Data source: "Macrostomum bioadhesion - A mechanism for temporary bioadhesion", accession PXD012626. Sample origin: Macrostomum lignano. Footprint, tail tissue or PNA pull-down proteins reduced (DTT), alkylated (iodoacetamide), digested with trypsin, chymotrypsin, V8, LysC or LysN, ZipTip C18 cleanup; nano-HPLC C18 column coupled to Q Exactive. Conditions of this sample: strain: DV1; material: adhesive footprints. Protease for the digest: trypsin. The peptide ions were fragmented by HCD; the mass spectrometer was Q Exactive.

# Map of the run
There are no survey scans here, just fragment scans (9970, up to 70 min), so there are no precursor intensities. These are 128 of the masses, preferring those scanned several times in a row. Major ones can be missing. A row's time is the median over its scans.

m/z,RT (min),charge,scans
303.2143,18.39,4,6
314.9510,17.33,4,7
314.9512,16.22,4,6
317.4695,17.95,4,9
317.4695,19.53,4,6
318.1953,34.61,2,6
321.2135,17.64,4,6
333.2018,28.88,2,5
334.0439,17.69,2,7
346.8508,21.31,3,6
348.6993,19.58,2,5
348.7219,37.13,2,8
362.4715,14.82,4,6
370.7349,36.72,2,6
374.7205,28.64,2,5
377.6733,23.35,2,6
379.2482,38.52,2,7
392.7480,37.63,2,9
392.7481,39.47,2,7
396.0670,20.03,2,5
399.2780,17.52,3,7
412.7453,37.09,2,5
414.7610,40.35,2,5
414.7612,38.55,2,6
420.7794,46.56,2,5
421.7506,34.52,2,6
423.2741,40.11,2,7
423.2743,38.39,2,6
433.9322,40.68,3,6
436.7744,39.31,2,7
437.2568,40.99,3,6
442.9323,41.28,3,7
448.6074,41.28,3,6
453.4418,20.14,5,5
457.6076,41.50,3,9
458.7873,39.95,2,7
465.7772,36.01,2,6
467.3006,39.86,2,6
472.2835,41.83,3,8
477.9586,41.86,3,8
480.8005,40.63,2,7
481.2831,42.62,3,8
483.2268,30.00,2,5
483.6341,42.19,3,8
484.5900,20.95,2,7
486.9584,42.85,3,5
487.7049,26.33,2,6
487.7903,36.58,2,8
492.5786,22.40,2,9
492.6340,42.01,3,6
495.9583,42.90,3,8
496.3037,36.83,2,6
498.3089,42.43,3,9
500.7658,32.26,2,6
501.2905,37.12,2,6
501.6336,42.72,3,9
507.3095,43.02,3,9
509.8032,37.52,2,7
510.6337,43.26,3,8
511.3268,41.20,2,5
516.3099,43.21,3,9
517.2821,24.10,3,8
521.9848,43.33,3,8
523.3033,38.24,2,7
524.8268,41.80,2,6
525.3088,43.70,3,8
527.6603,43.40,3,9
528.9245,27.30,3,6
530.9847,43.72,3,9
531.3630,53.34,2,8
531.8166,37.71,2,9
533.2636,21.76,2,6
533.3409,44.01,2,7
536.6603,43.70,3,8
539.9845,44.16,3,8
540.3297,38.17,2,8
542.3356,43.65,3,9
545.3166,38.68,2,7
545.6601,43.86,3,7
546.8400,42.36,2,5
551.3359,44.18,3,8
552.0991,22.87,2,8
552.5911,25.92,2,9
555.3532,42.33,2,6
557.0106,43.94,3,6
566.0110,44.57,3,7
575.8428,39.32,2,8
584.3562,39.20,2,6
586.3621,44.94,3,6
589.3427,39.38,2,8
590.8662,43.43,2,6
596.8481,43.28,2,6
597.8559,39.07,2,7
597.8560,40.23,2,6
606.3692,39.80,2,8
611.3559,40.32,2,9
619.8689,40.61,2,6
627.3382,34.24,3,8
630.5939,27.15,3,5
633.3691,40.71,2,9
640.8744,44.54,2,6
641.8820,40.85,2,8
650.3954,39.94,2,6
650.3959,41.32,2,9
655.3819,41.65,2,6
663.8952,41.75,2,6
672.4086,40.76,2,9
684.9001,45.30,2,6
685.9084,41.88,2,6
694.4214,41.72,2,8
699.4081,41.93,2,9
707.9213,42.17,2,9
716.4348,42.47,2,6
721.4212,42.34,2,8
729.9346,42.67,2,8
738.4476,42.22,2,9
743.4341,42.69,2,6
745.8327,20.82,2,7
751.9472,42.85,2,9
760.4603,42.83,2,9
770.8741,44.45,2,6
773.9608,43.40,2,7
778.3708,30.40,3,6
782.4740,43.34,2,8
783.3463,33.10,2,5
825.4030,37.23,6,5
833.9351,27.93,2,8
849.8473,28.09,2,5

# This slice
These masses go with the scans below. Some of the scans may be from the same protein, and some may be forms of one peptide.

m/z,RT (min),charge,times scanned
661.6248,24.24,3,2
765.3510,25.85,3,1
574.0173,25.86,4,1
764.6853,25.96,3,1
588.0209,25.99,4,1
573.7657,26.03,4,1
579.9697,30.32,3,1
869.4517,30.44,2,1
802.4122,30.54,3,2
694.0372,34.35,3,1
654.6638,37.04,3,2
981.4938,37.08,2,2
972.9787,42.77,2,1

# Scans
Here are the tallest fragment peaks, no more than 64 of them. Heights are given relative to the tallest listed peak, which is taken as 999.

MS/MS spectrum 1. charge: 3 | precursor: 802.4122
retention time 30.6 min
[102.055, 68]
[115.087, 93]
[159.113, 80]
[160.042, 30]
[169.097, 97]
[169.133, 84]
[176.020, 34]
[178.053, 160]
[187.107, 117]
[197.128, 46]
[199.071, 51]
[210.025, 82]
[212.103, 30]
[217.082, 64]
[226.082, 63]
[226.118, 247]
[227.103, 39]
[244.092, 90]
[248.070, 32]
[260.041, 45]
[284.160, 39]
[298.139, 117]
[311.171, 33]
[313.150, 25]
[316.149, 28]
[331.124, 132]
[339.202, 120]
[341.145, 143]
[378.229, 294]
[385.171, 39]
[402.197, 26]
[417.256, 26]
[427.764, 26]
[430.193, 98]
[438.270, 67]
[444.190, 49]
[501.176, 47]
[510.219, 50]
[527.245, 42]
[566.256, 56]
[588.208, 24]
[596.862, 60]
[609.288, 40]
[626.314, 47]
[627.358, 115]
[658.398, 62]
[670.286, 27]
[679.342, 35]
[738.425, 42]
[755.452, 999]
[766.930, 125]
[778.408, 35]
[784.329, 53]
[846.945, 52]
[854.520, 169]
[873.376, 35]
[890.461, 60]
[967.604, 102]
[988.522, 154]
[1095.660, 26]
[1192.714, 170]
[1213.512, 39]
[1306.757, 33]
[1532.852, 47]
Ions assigned: 417.26 y3 +NRK | 658.40 y6 +GAL | 755.45 y7 +P | 378.23 y7^2 | 854.52 y8 +V | 427.76 y8^2 | 967.60 y9 +L | 1095.66 y10 +Q | 1192.71 y11 +P | 596.86 y11^2 | 1306.76 y12 +N | 1532.85 y14 +PE | 766.93 y14^2 | 846.95 y15^2 +C[Carbamidomethyl] | 890.46 y16^2 +S | 988.52 y18^2 +PV | 187.11 b2 +VS | 316.15 b3 +E | 430.19 b4 +N | 527.25 b5 +P | 626.31 b6 +V | 873.38 b8 +SC[Carbamidomethyl] | 1213.51 b11 +PEN | 738.43 y7-17 | 169.10 b2-18 | 298.14 b3-18 | 510.22 b5-17 | 609.29 b6-17 | 159.11 a2 | 402.20 a4 | 169.13 PV-28 internal | 197.13 PV internal | 199.07 SE-18 internal | 212.10 NP internal | 217.08 SE internal | 226.08 EN-18 internal | 226.12 PQ internal | 227.10 PE internal | 244.09 EN internal | 248.07 SC[Carbamidomethyl] internal | 284.16 PVS internal | 311.17 NPV internal | 331.12 SEN internal | 339.20 PQL internal | 341.15 ENP internal | 438.27 PQLV internal | 444.19 PVSC[Carbamidomethyl] internal | 501.18 C[Carbamidomethyl]PEN internal | 566.26 PENPQ internal | 670.29 PVSC[Carbamidomethyl]PE internal | 679.34 PENPQL internal | 102.06 immonium E
Sequences that fit:
1) VSENPVSC[Carbamidomethyl]PENPQLVPGALNRK (99%)

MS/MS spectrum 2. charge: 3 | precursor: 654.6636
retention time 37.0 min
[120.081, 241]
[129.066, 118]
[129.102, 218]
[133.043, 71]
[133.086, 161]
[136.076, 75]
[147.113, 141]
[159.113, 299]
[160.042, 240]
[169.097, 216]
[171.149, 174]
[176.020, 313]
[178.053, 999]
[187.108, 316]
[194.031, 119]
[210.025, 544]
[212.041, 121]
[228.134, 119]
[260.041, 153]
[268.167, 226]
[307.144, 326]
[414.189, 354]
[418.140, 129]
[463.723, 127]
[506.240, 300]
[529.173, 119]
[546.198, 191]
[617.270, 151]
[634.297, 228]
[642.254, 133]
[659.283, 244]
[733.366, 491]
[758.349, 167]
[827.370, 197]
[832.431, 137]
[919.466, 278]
Ions assigned: 147.11 y1 +K | 307.14 y2 +C[Carbamidomethyl] | 506.24 y4 +AQ | 634.30 y5 +Q | 733.37 y6 +V | 832.43 y7 +V | 919.47 y8 +S | 418.14 b3 +QC[Carbamidomethyl]E | 546.20 b4 +Q | 659.28 b5 +I | 758.35 b6 +V | 129.10 y1-18 | 617.27 y5-17 | 529.17 b4-17 | 642.25 b5-17 | 827.37 b7-18 | 133.04 immonium C(cam)
Sequences that fit:
1) QC[Carbamidomethyl]EQIVSVVSVVQAQC[Carbamidomethyl]K (99%)

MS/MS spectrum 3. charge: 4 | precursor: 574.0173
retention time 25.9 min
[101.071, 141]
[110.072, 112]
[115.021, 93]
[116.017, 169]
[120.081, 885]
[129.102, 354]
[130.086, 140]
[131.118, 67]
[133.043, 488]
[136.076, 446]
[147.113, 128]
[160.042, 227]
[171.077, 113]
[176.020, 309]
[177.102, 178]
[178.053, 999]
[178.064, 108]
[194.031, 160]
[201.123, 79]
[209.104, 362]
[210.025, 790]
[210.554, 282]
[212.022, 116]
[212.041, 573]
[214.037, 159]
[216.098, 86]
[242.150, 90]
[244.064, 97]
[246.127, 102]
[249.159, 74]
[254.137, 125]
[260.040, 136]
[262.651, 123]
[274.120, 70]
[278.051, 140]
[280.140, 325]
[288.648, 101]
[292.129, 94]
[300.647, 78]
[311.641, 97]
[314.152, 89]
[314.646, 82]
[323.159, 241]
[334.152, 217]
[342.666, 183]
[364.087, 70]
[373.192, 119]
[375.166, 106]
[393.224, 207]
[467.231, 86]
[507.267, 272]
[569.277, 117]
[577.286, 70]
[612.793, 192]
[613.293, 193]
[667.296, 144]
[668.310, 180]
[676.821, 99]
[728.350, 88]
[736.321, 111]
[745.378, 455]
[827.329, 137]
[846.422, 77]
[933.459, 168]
Ions assigned: 147.11 y1 +K | 577.29 y4 +RC[Carbamidomethyl]N | 745.38 y6 +PA | 373.19 y6^2 | 846.42 y7 +T | 933.46 y8 +S | 467.23 y8^2 | 569.28 y10^2 +GF | 612.79 y11^2 +S | 676.82 y12^2 +Q | 209.10 b2 +AH | 280.14 b3 +A | 393.22 b4 +I | 507.27 b5 +N | 254.14 b5^2 | 667.30 b6 +C[Carbamidomethyl] | 334.15 b6^2 | 827.33 b7 +C[Carbamidomethyl] | 129.10 y1-18 | 130.09 y1-17 | 728.35 y6-17 | 668.31 y12-17^2 | 274.12 SGF-18 internal | 292.13 SGF internal | 101.07 immonium Q | 110.07 immonium H | 120.08 immonium F | 133.04 immonium C(cam) | 613.29 y11^2 iso1
Sequences that fit:
1) AHAINC[Carbamidomethyl]C[Carbamidomethyl]LQSGFSTPARC[Carbamidomethyl]NK picked at isotope +1 (99%)

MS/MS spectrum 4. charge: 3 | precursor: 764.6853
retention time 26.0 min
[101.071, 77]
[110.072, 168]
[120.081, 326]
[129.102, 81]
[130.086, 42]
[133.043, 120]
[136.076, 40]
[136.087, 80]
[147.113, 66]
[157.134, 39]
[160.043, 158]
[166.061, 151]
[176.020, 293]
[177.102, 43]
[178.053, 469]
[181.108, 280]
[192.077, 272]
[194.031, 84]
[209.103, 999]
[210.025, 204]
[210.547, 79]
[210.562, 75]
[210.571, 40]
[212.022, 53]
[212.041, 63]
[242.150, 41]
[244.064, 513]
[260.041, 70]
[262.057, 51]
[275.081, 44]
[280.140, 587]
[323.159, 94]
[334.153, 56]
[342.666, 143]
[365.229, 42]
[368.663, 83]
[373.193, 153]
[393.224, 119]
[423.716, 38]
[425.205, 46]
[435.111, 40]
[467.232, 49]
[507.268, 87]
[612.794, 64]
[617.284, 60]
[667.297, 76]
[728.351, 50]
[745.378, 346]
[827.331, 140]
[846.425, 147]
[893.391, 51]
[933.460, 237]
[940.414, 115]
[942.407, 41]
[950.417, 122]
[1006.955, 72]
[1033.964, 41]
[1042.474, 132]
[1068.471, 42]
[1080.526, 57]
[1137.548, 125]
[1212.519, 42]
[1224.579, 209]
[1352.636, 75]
Ions assigned: 147.11 y1 +K | 745.38 y6 | 373.19 y6^2 | 846.43 y7 +T | 423.72 y7^2 | 933.46 y8 +S | 467.23 y8^2 | 1080.53 y9 +F | 1137.55 y10 +G | 1224.58 y11 +S | 612.79 y11^2 | 1352.64 y12 +Q | 893.39 y15^2 +C[Carbamidomethyl]C[Carbamidomethyl]L | 950.42 y16^2 +N | 1006.96 y17^2 +I | 1042.47 y18^2 +A | 209.10 b2 +AH | 280.14 b3 +A | 393.22 b4 +I | 507.27 b5 +N | 667.30 b6 +C[Carbamidomethyl] | 334.15 b6^2 | 827.33 b7 +C[Carbamidomethyl] | 940.41 b8 +L | 1068.47 b9 +Q | 1212.52 b11 +SG | 129.10 y1-18 | 130.09 y1-17 | 728.35 y6-17 | 1033.96 y18-17^2 | 181.11 a2 | 365.23 a4 | 242.15 LQ internal | 275.08 NC[Carbamidomethyl] internal | 435.11 NC[Carbamidomethyl]C[Carbamidomethyl] internal | 101.07 immonium Q | 110.07 immonium H | 120.08 immonium F | 133.04 immonium C(cam)
Sequences that fit:
1) AHAINC[Carbamidomethyl]C[Carbamidomethyl]LQSGFSTPARC[Carbamidomethyl]NK (99%)

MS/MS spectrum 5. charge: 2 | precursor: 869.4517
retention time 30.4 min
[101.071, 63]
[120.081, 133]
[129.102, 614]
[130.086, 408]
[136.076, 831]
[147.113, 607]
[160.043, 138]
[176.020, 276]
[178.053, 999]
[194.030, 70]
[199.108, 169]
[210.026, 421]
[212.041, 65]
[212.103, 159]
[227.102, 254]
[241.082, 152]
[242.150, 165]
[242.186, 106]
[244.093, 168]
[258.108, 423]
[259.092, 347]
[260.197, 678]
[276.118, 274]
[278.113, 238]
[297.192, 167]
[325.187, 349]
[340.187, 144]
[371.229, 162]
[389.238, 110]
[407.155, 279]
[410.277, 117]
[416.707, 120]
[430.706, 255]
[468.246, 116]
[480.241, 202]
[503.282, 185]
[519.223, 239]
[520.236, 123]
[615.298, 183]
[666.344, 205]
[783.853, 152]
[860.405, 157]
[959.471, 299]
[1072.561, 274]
Ions assigned: 147.11 y1 +K | 260.20 y2 +L | 389.24 y3 +E | 503.28 y4 +N | 666.34 y5 +Y | 860.41 b7 | 430.71 b7^2 | 959.47 b8 +V | 480.24 b8^2 | 1072.56 b9 +I | 129.10 y1-18 | 130.09 y1-17 | 242.19 y2-18 | 371.23 y3-18 | 407.16 YNE internal | 520.24 IYNE internal | 136.08 immonium Y
Sequences that fit:
1) TC[Carbamidomethyl]TRNNIVIYNELK (99%)

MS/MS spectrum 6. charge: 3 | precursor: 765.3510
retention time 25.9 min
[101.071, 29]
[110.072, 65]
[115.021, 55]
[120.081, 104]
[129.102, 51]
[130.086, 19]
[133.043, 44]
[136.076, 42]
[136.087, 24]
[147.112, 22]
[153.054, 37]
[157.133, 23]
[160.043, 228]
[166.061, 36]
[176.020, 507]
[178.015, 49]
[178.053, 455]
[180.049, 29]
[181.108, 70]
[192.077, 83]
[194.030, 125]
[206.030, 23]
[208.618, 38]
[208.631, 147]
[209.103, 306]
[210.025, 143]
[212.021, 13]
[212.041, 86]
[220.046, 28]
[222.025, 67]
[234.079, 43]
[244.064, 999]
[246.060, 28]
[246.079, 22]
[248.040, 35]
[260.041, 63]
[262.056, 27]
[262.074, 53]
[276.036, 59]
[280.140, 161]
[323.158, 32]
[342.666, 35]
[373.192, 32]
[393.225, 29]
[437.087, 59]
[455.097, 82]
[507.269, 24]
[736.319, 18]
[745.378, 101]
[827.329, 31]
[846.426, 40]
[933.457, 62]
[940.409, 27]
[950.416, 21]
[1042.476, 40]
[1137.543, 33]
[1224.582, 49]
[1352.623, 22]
Ions assigned: 147.11 y1 +K | 745.38 y6 | 373.19 y6^2 | 846.43 y7 +T | 933.46 y8 +S | 1137.54 y10 +GF | 1224.58 y11 +S | 950.42 y16^2 | 1042.48 y18^2 +AI | 209.10 b2 +AH | 280.14 b3 +A | 393.23 b4 +I | 507.27 b5 +N | 827.33 b7 +C[Carbamidomethyl]C[Carbamidomethyl] | 940.41 b8 +L | 129.10 y1-18 | 130.09 y1-17 | 181.11 a2 | 101.07 immonium Q | 110.07 immonium H | 120.08 immonium F | 133.04 immonium C(cam)
Sequences that fit:
1) AHAINC[Carbamidomethyl]C[Carbamidomethyl]LQSGFSTPARC[Carbamidomethyl]NK picked at isotope +2 (99%)

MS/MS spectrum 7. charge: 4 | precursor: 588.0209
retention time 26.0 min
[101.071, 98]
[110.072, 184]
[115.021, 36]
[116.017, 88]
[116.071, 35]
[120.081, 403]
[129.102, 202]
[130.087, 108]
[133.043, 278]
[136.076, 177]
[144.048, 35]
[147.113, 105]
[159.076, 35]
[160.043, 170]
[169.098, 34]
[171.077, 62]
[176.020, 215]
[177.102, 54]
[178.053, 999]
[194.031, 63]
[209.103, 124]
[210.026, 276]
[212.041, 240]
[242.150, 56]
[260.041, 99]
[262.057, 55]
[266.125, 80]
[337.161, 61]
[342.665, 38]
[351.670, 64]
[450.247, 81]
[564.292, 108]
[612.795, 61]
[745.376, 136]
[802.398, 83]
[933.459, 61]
Ions assigned: 147.11 y1 +K | 745.38 y6 | 933.46 y8 +ST | 612.80 y11^2 +SGF | 266.13 b2 +[Carbamidomethyl]-AH | 337.16 b3 +A | 450.25 b4 +I | 564.29 b5 +N | 129.10 y1-18 | 130.09 y1-17 | 101.07 a1 | 110.07 immonium H | 120.08 immonium F | 133.04 immonium C(cam)
Sequences that fit:
1) [Carbamidomethyl]-AHAINC[Carbamidomethyl]C[Carbamidomethyl]LQSGFSTPARC[Carbamidomethyl]NK (20%)
2) AH[Carbamidomethyl]AINC[Carbamidomethyl]C[Carbamidomethyl]LQSGFSTPARC[Carbamidomethyl]NK (20%)
The doubt is over which residue is modified.

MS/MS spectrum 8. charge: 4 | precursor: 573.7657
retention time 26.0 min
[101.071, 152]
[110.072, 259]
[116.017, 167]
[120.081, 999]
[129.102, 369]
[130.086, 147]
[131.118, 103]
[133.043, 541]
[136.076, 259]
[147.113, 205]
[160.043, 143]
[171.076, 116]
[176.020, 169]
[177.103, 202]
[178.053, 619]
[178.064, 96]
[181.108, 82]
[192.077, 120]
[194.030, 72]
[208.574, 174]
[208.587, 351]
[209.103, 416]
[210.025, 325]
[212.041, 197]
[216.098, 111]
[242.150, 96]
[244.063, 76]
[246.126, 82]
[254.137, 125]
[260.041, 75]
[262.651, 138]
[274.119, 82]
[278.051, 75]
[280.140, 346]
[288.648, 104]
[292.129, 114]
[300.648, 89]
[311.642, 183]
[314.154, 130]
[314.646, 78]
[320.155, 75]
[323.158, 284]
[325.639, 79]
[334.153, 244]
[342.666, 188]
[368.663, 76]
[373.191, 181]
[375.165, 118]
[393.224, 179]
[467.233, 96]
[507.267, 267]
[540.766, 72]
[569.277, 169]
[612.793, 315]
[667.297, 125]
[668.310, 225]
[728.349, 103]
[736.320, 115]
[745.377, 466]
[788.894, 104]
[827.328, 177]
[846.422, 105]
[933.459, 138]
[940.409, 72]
Same neutral mass as scan 4, in a different charge state and at about the same time. Recurring here: that scan's b8, y1, y6, y6^2, y7, y8, y8^2 and y11^2.
Ions assigned: 147.11 y1 +K | 745.38 y6 | 373.19 y6^2 | 846.42 y7 +T | 933.46 y8 +S | 467.23 y8^2 | 540.77 y9^2 +F | 569.28 y10^2 +G | 612.79 y11^2 +S | 209.10 b2 +AH | 280.14 b3 +A | 393.22 b4 +I | 507.27 b5 +N | 254.14 b5^2 | 667.30 b6 +C[Carbamidomethyl] | 334.15 b6^2 | 827.33 b7 +C[Carbamidomethyl] | 940.41 b8 +L | 129.10 y1-18 | 130.09 y1-17 | 728.35 y6-17 | 668.31 y12-17^2 | 325.64 b6-17^2 | 181.11 a2 | 216.10 QS internal | 242.15 LQ internal | 274.12 SGF-18 internal | 292.13 SGF internal | 101.07 immonium Q | 110.07 immonium H | 120.08 immonium F | 133.04 immonium C(cam)
Sequences that fit:
1) AHAINC[Carbamidomethyl]C[Carbamidomethyl]LQSGFSTPARC[Carbamidomethyl]NK (99%)

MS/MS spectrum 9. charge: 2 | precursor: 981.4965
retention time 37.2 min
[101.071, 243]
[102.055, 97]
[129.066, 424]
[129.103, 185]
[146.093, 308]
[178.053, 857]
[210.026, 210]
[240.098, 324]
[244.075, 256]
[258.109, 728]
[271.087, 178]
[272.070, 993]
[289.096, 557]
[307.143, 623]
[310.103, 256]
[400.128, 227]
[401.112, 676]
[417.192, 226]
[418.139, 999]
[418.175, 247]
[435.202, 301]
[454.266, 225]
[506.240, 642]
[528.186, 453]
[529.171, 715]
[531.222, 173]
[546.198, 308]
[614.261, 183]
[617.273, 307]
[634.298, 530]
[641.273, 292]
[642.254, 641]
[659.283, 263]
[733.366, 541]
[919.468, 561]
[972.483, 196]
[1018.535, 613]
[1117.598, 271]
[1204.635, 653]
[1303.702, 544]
Same neutral mass as scan 2, at another charge and at about the same time. Recurring here: that scan's b3, b4, b5, y2, y4, y5, y6 and y8.
Ions assigned: 307.14 y2 +C[Carbamidomethyl]K | 435.20 y3 +Q | 506.24 y4 +A | 634.30 y5 +Q | 733.37 y6 +V | 919.47 y8 +SV | 1018.54 y9 +V | 1117.60 y10 +V | 1204.64 y11 +S | 1303.70 y12 +V | 289.10 b2 +QC[Carbamidomethyl] | 418.14 b3 +E | 546.20 b4 +Q | 659.28 b5 +I | 129.10 y1-18 | 417.19 y3-18 | 418.18 y3-17 | 617.27 y5-17 | 271.09 b2-18 | 272.07 b2-17 | 400.13 b3-18 | 401.11 b3-17 | 528.19 b4-18 | 529.17 b4-17 | 641.27 b5-18 | 642.25 b5-17 | 101.07 a1 | 972.48 prec-18^2 | 240.10 EQ-18 internal | 258.11 EQ internal | 531.22 C[Carbamidomethyl]EQI internal | 102.06 immonium E
Sequences that fit:
1) QC[Carbamidomethyl]EQIVSVVSVVQAQC[Carbamidomethyl]K (99%)

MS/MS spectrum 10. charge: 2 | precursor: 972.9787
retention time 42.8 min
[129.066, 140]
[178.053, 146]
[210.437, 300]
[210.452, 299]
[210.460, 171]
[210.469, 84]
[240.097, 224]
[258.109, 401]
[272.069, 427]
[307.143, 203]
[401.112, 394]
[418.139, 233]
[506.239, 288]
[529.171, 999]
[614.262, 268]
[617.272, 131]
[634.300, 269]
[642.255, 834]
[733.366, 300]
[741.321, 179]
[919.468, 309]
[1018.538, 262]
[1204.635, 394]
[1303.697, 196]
Compared with scan 2, this peptide measures about 17.03 Da lighter. Recurring here: scan 2's y2, y4, y5, y6 and y8. Moved by the same mass: scan 2's b3 to 401.11, b4 to 529.17, b5 to 642.26, b6 to 741.32.
Ions assigned: 307.14 y2 +C[Carbamidomethyl]K | 506.24 y4 +AQ | 634.30 y5 +Q | 733.37 y6 +V | 919.47 y8 +SV | 1018.54 y9 +V | 1204.64 y11 +SV | 1303.70 y12 +V | 272.07 b2 +[Gln->pyro-Glu]-QC[Carbamidomethyl] | 401.11 b3 +E | 529.17 b4 +Q | 642.26 b5 +I | 741.32 b6 +V | 617.27 y5-17 | 614.26 a5 | 240.10 EQ-18 internal | 258.11 EQ internal | 418.14 C[Carbamidomethyl]EQ internal
Sequences that fit:
1) [Gln->pyro-Glu]-QC[Carbamidomethyl]EQIVSVVSVVQAQC[Carbamidomethyl]K (99%)

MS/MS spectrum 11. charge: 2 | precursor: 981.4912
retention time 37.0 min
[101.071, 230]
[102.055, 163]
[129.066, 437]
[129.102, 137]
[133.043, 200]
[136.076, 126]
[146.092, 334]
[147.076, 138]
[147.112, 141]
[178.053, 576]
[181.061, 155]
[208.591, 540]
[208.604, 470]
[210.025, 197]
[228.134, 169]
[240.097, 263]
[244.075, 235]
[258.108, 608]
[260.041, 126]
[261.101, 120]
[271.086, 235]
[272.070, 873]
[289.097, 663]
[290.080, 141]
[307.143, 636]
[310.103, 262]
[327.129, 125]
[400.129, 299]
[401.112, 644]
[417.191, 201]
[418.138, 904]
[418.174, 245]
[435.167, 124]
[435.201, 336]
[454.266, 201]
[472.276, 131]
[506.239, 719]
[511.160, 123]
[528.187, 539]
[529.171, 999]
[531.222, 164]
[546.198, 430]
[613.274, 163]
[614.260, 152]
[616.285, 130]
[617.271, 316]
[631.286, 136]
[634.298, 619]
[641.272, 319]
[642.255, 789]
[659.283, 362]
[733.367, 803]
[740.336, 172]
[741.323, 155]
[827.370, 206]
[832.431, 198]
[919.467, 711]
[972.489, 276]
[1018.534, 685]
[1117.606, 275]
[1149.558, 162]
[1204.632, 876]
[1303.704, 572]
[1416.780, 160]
Same neutral mass as scan 2, in a different charge state and at about the same time. The peaks in common include scan 2's b5, y1, y2, y4, y5, y6, y7 and y8.
Ions assigned: 147.11 y1 +K | 307.14 y2 +C[Carbamidomethyl] | 435.20 y3 +Q | 506.24 y4 +A | 634.30 y5 +Q | 733.37 y6 +V | 832.43 y7 +V | 919.47 y8 +S | 1018.53 y9 +V | 1117.61 y10 +V | 1204.63 y11 +S | 1303.70 y12 +V | 1416.78 y13 +I | 289.10 b2 +QC[Carbamidomethyl] | 418.14 b3 +E | 546.20 b4 +Q | 659.28 b5 +I | 129.10 y1-18 | 417.19 y3-18 | 418.17 y3-17 | 617.27 y5-17 | 271.09 b2-18 | 272.07 b2-17 | 400.13 b3-18 | 401.11 b3-17 | 528.19 b4-18 | 529.17 b4-17 | 641.27 b5-18 | 642.26 b5-17 | 740.34 b6-18 | 741.32 b6-17 | 827.37 b7-18 | 101.07 a1 | 261.10 a2 | 631.29 a5 | 972.49 prec-18^2 | 228.13 VQ internal | 240.10 EQ-18 internal | 258.11 EQ internal | 290.08 C[Carbamidomethyl]E internal | 531.22 C[Carbamidomethyl]EQI internal | 102.06 immonium E | 133.04 immonium C(cam)
Sequences that fit:
1) QC[Carbamidomethyl]EQIVSVVSVVQAQC[Carbamidomethyl]K (99%)

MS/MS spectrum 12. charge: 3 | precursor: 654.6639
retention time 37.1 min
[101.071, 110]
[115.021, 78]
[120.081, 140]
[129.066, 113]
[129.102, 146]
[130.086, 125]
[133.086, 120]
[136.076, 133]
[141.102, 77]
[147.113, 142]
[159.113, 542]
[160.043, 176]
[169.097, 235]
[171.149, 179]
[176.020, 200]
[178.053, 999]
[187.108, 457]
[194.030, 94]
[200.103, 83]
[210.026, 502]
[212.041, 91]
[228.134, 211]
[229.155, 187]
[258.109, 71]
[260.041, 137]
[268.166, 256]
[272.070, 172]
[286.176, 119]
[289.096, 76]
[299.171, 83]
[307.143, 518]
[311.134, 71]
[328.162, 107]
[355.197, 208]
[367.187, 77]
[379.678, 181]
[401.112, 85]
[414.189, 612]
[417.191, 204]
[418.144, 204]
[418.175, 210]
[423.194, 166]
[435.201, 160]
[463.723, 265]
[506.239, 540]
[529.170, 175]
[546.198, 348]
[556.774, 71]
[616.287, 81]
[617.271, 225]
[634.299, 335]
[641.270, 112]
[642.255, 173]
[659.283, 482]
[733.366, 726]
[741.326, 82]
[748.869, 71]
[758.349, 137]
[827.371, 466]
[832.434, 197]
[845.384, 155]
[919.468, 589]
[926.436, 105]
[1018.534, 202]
The same precursor as scan 2 and at about the same time. Shared peaks include that scan's b6, y1, y2, y4, y5, y6, y7 and y8.
Ions assigned: 147.11 y1 +K | 307.14 y2 +C[Carbamidomethyl] | 435.20 y3 +Q | 506.24 y4 +A | 634.30 y5 +Q | 733.37 y6 +V | 367.19 y6^2 | 832.43 y7 +V | 919.47 y8 +S | 1018.53 y9 +V | 289.10 b2 +QC[Carbamidomethyl] | 546.20 b4 +EQ | 659.28 b5 +I | 758.35 b6 +V | 845.38 b7 +S | 129.10 y1-18 | 130.09 y1-17 | 417.19 y3-18 | 418.18 y3-17 | 617.27 y5-17 | 272.07 b2-17 | 401.11 b3-17 | 529.17 b4-17 | 641.27 b5-18 | 642.26 b5-17 | 741.33 b6-17 | 827.37 b7-18 | 926.44 b8-18 | 101.07 a1 | 159.11 VS-28 internal | 169.10 VS-18 internal | 187.11 VS internal | 200.10 QA internal | 228.13 VQ internal | 258.11 EQ internal | 268.17 VSV-18 internal | 286.18 VSV internal | 299.17 VQA internal | 328.16 QAQ internal
Sequences that fit:
1) QC[Carbamidomethyl]EQIVSVVSVVQAQC[Carbamidomethyl]K (99%)

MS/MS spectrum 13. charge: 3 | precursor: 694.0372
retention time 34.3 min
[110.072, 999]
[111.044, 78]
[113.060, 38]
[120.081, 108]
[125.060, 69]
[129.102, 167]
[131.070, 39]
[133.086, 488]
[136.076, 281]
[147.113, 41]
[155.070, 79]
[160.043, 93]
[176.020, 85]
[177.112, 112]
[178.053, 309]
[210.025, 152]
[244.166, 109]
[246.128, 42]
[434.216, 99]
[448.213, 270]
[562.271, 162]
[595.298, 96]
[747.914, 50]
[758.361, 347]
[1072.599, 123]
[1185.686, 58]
Ions assigned: 147.11 y1 +K | 244.17 y2 +P | 1072.60 y9 | 1185.69 y10 +L | 595.30 b5 | 758.36 b6 +Y | 448.21 b7^2 +H | 562.27 b9^2 +LD | 129.10 y1-18 | 110.07 immonium H | 120.08 immonium F | 136.08 immonium Y
Sequences that fit:
1) RGYAFYHLDETTIRIPK (90%)

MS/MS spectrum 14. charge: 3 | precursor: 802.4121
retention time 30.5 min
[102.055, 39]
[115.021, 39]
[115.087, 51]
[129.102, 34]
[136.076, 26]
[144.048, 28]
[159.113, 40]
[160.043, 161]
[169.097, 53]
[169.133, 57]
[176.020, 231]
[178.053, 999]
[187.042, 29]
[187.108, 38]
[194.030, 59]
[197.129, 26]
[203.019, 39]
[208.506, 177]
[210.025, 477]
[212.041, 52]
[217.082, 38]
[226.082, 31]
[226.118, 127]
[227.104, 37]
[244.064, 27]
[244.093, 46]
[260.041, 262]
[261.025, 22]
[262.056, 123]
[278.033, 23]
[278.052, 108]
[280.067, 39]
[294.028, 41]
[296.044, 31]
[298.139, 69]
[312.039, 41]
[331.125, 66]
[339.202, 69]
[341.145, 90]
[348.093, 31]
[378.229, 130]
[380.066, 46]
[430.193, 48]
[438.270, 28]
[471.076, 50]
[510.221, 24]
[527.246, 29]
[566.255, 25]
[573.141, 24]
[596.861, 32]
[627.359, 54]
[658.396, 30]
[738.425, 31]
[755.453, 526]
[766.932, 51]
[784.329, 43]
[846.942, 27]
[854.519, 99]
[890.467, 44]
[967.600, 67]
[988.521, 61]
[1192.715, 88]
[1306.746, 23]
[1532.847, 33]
Same precursor as scan 1 and at about the same time. Recurring here: that scan's y11, y11^2, y12, y14, y14^2, y15^2, y16^2 and y18^2.
Ions assigned: 658.40 y6 | 755.45 y7 +P | 378.23 y7^2 | 854.52 y8 +V | 967.60 y9 +L | 1192.72 y11 +PQ | 596.86 y11^2 | 1306.75 y12 +N | 1532.85 y14 +PE | 766.93 y14^2 | 846.94 y15^2 +C[Carbamidomethyl] | 890.47 y16^2 +S | 988.52 y18^2 +PV | 187.11 b2 +VS | 430.19 b4 +EN | 527.25 b5 +P | 129.10 y1-18 | 738.43 y7-17 | 169.10 b2-18 | 298.14 b3-18 | 510.22 b5-17 | 159.11 a2 | 226.12 PGA internal | 331.13 SEN internal | 339.20 PQL internal | 341.15 ENP internal | 438.27 PQLV internal | 566.26 PENPQ internal | 102.06 immonium E
Sequences that fit:
1) VSENPVSC[Carbamidomethyl]PENPQLVPGALNRK (99%)

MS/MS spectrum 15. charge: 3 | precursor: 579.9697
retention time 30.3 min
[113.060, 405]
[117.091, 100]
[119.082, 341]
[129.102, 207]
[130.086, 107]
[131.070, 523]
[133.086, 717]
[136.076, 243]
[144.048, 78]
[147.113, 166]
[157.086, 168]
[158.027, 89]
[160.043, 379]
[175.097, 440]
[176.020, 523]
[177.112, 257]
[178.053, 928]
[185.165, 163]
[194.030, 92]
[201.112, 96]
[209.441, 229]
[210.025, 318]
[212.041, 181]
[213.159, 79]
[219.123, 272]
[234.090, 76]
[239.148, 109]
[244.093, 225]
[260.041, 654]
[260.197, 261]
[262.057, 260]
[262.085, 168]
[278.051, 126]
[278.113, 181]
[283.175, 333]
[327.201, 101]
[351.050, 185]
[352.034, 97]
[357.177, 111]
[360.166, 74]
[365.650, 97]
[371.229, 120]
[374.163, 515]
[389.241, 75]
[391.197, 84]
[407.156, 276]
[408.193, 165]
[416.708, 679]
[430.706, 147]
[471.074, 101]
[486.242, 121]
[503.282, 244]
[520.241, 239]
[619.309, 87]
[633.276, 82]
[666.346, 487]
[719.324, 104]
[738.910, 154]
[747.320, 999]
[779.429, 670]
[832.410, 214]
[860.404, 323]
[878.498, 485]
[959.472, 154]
Same neutral mass as scan 5, in a different charge state and at about the same time. Recurring here: that scan's b7, b7^2, b8, y1, y2, y3, y4 and y5.
Ions assigned: 147.11 y1 +K | 260.20 y2 +L | 389.24 y3 +E | 503.28 y4 +N | 666.35 y5 +Y | 779.43 y6 +I | 878.50 y7 +V | 738.91 y12^2 | 262.09 b2 +TC[Carbamidomethyl] | 633.28 b5 +TRN | 747.32 b6 +N | 374.16 b6^2 | 860.40 b7 +I | 430.71 b7^2 | 959.47 b8 +V | 129.10 y1-18 | 130.09 y1-17 | 371.23 y3-18 | 365.65 b6-17^2 | 234.09 a2 | 719.32 a6 | 832.41 a7 | 327.20 NIV internal | 357.18 NEL internal | 391.20 IYN internal | 407.16 YNE internal | 486.24 TRNN internal | 520.24 IYNE internal | 136.08 immonium Y
Sequences that fit:
1) TC[Carbamidomethyl]TRNNIVIYNELK (99%)

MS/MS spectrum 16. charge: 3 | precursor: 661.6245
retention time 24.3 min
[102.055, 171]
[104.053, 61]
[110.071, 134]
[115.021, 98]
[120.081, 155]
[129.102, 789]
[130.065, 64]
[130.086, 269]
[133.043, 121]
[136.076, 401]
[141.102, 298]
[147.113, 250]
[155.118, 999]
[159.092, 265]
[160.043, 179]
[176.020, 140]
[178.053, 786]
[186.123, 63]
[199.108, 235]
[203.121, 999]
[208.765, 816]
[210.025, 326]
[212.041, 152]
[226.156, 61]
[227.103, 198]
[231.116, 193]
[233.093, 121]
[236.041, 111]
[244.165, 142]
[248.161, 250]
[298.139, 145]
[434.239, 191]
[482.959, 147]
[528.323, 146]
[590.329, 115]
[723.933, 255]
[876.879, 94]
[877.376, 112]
Ions assigned: 147.11 y1 +K | 248.16 y2 +T | 434.24 y3 +W | 590.33 y5 +GV | 876.88 y15^2 | 231.12 b2 +VM | 129.10 y1-18 | 130.09 y1-17 | 203.12 a2 | 102.06 immonium E | 104.05 immonium M | 133.04 immonium C(cam) | 159.09 immonium W | 877.38 y15^2 iso1
Sequences that fit:
1) VMESC[Carbamidomethyl]NNKEGEDGVWTK (90%)

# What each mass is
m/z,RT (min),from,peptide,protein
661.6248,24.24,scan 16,VMESC[Carbamidomethyl]NNKEGEDGVWTK,VWFA domain-containing protein (A0A1I8G8D6)
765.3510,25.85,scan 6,AHAINC[Carbamidomethyl]C[Carbamidomethyl]LQSGFSTPARC[Carbamidomethyl]NK picked at isotope +2,VWFA domain-containing protein (A0A1I8G8D6)
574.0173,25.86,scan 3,AHAINC[Carbamidomethyl]C[Carbamidomethyl]LQSGFSTPARC[Carbamidomethyl]NK picked at isotope +1,VWFA domain-containing protein (A0A1I8G8D6)
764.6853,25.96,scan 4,AHAINC[Carbamidomethyl]C[Carbamidomethyl]LQSGFSTPARC[Carbamidomethyl]NK,VWFA domain-containing protein (A0A1I8G8D6)
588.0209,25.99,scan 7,[Carbamidomethyl]-AHAINC[Carbamidomethyl]C[Carbamidomethyl]LQSGFSTPARC[Carbamidomethyl]NK (only a guess),"VWFA domain-containing protein (A0A1I8G8D6), if the peptide is right"
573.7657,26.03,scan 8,AHAINC[Carbamidomethyl]C[Carbamidomethyl]LQSGFSTPARC[Carbamidomethyl]NK,VWFA domain-containing protein (A0A1I8G8D6)
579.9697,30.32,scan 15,TC[Carbamidomethyl]TRNNIVIYNELK,VWFA domain-containing protein (A0A1I8G8D6)
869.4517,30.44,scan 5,TC[Carbamidomethyl]TRNNIVIYNELK,VWFA domain-containing protein (A0A1I8G8D6)
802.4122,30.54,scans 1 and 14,VSENPVSC[Carbamidomethyl]PENPQLVPGALNRK,VWFA domain-containing protein (A0A1I8G8D6)
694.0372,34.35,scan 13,RGYAFYHLDETTIRIPK,VWFA domain-containing protein (A0A1I8G8D6)
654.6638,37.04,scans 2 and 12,QC[Carbamidomethyl]EQIVSVVSVVQAQC[Carbamidomethyl]K,VWFA domain-containing protein (A0A1I8G8D6)
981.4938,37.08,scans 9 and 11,QC[Carbamidomethyl]EQIVSVVSVVQAQC[Carbamidomethyl]K,VWFA domain-containing protein (A0A1I8G8D6)
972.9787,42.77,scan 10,[Gln->pyro-Glu]-QC[Carbamidomethyl]EQIVSVVSVVQAQC[Carbamidomethyl]K,VWFA domain-containing protein (A0A1I8G8D6)

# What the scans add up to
- Scans 1, 2, 3, 4, 5, 6, 8, 9, 10, 11, 12, 13, 14, 15 and 16: 6 peptides of VWFA domain-containing protein (A0A1I8G8D6). These scans cover residues 889-905, 960-995, 1008-1027, 1079-1095 and 1197-1213 of its 6131 residues. Scan 7 may belong here too.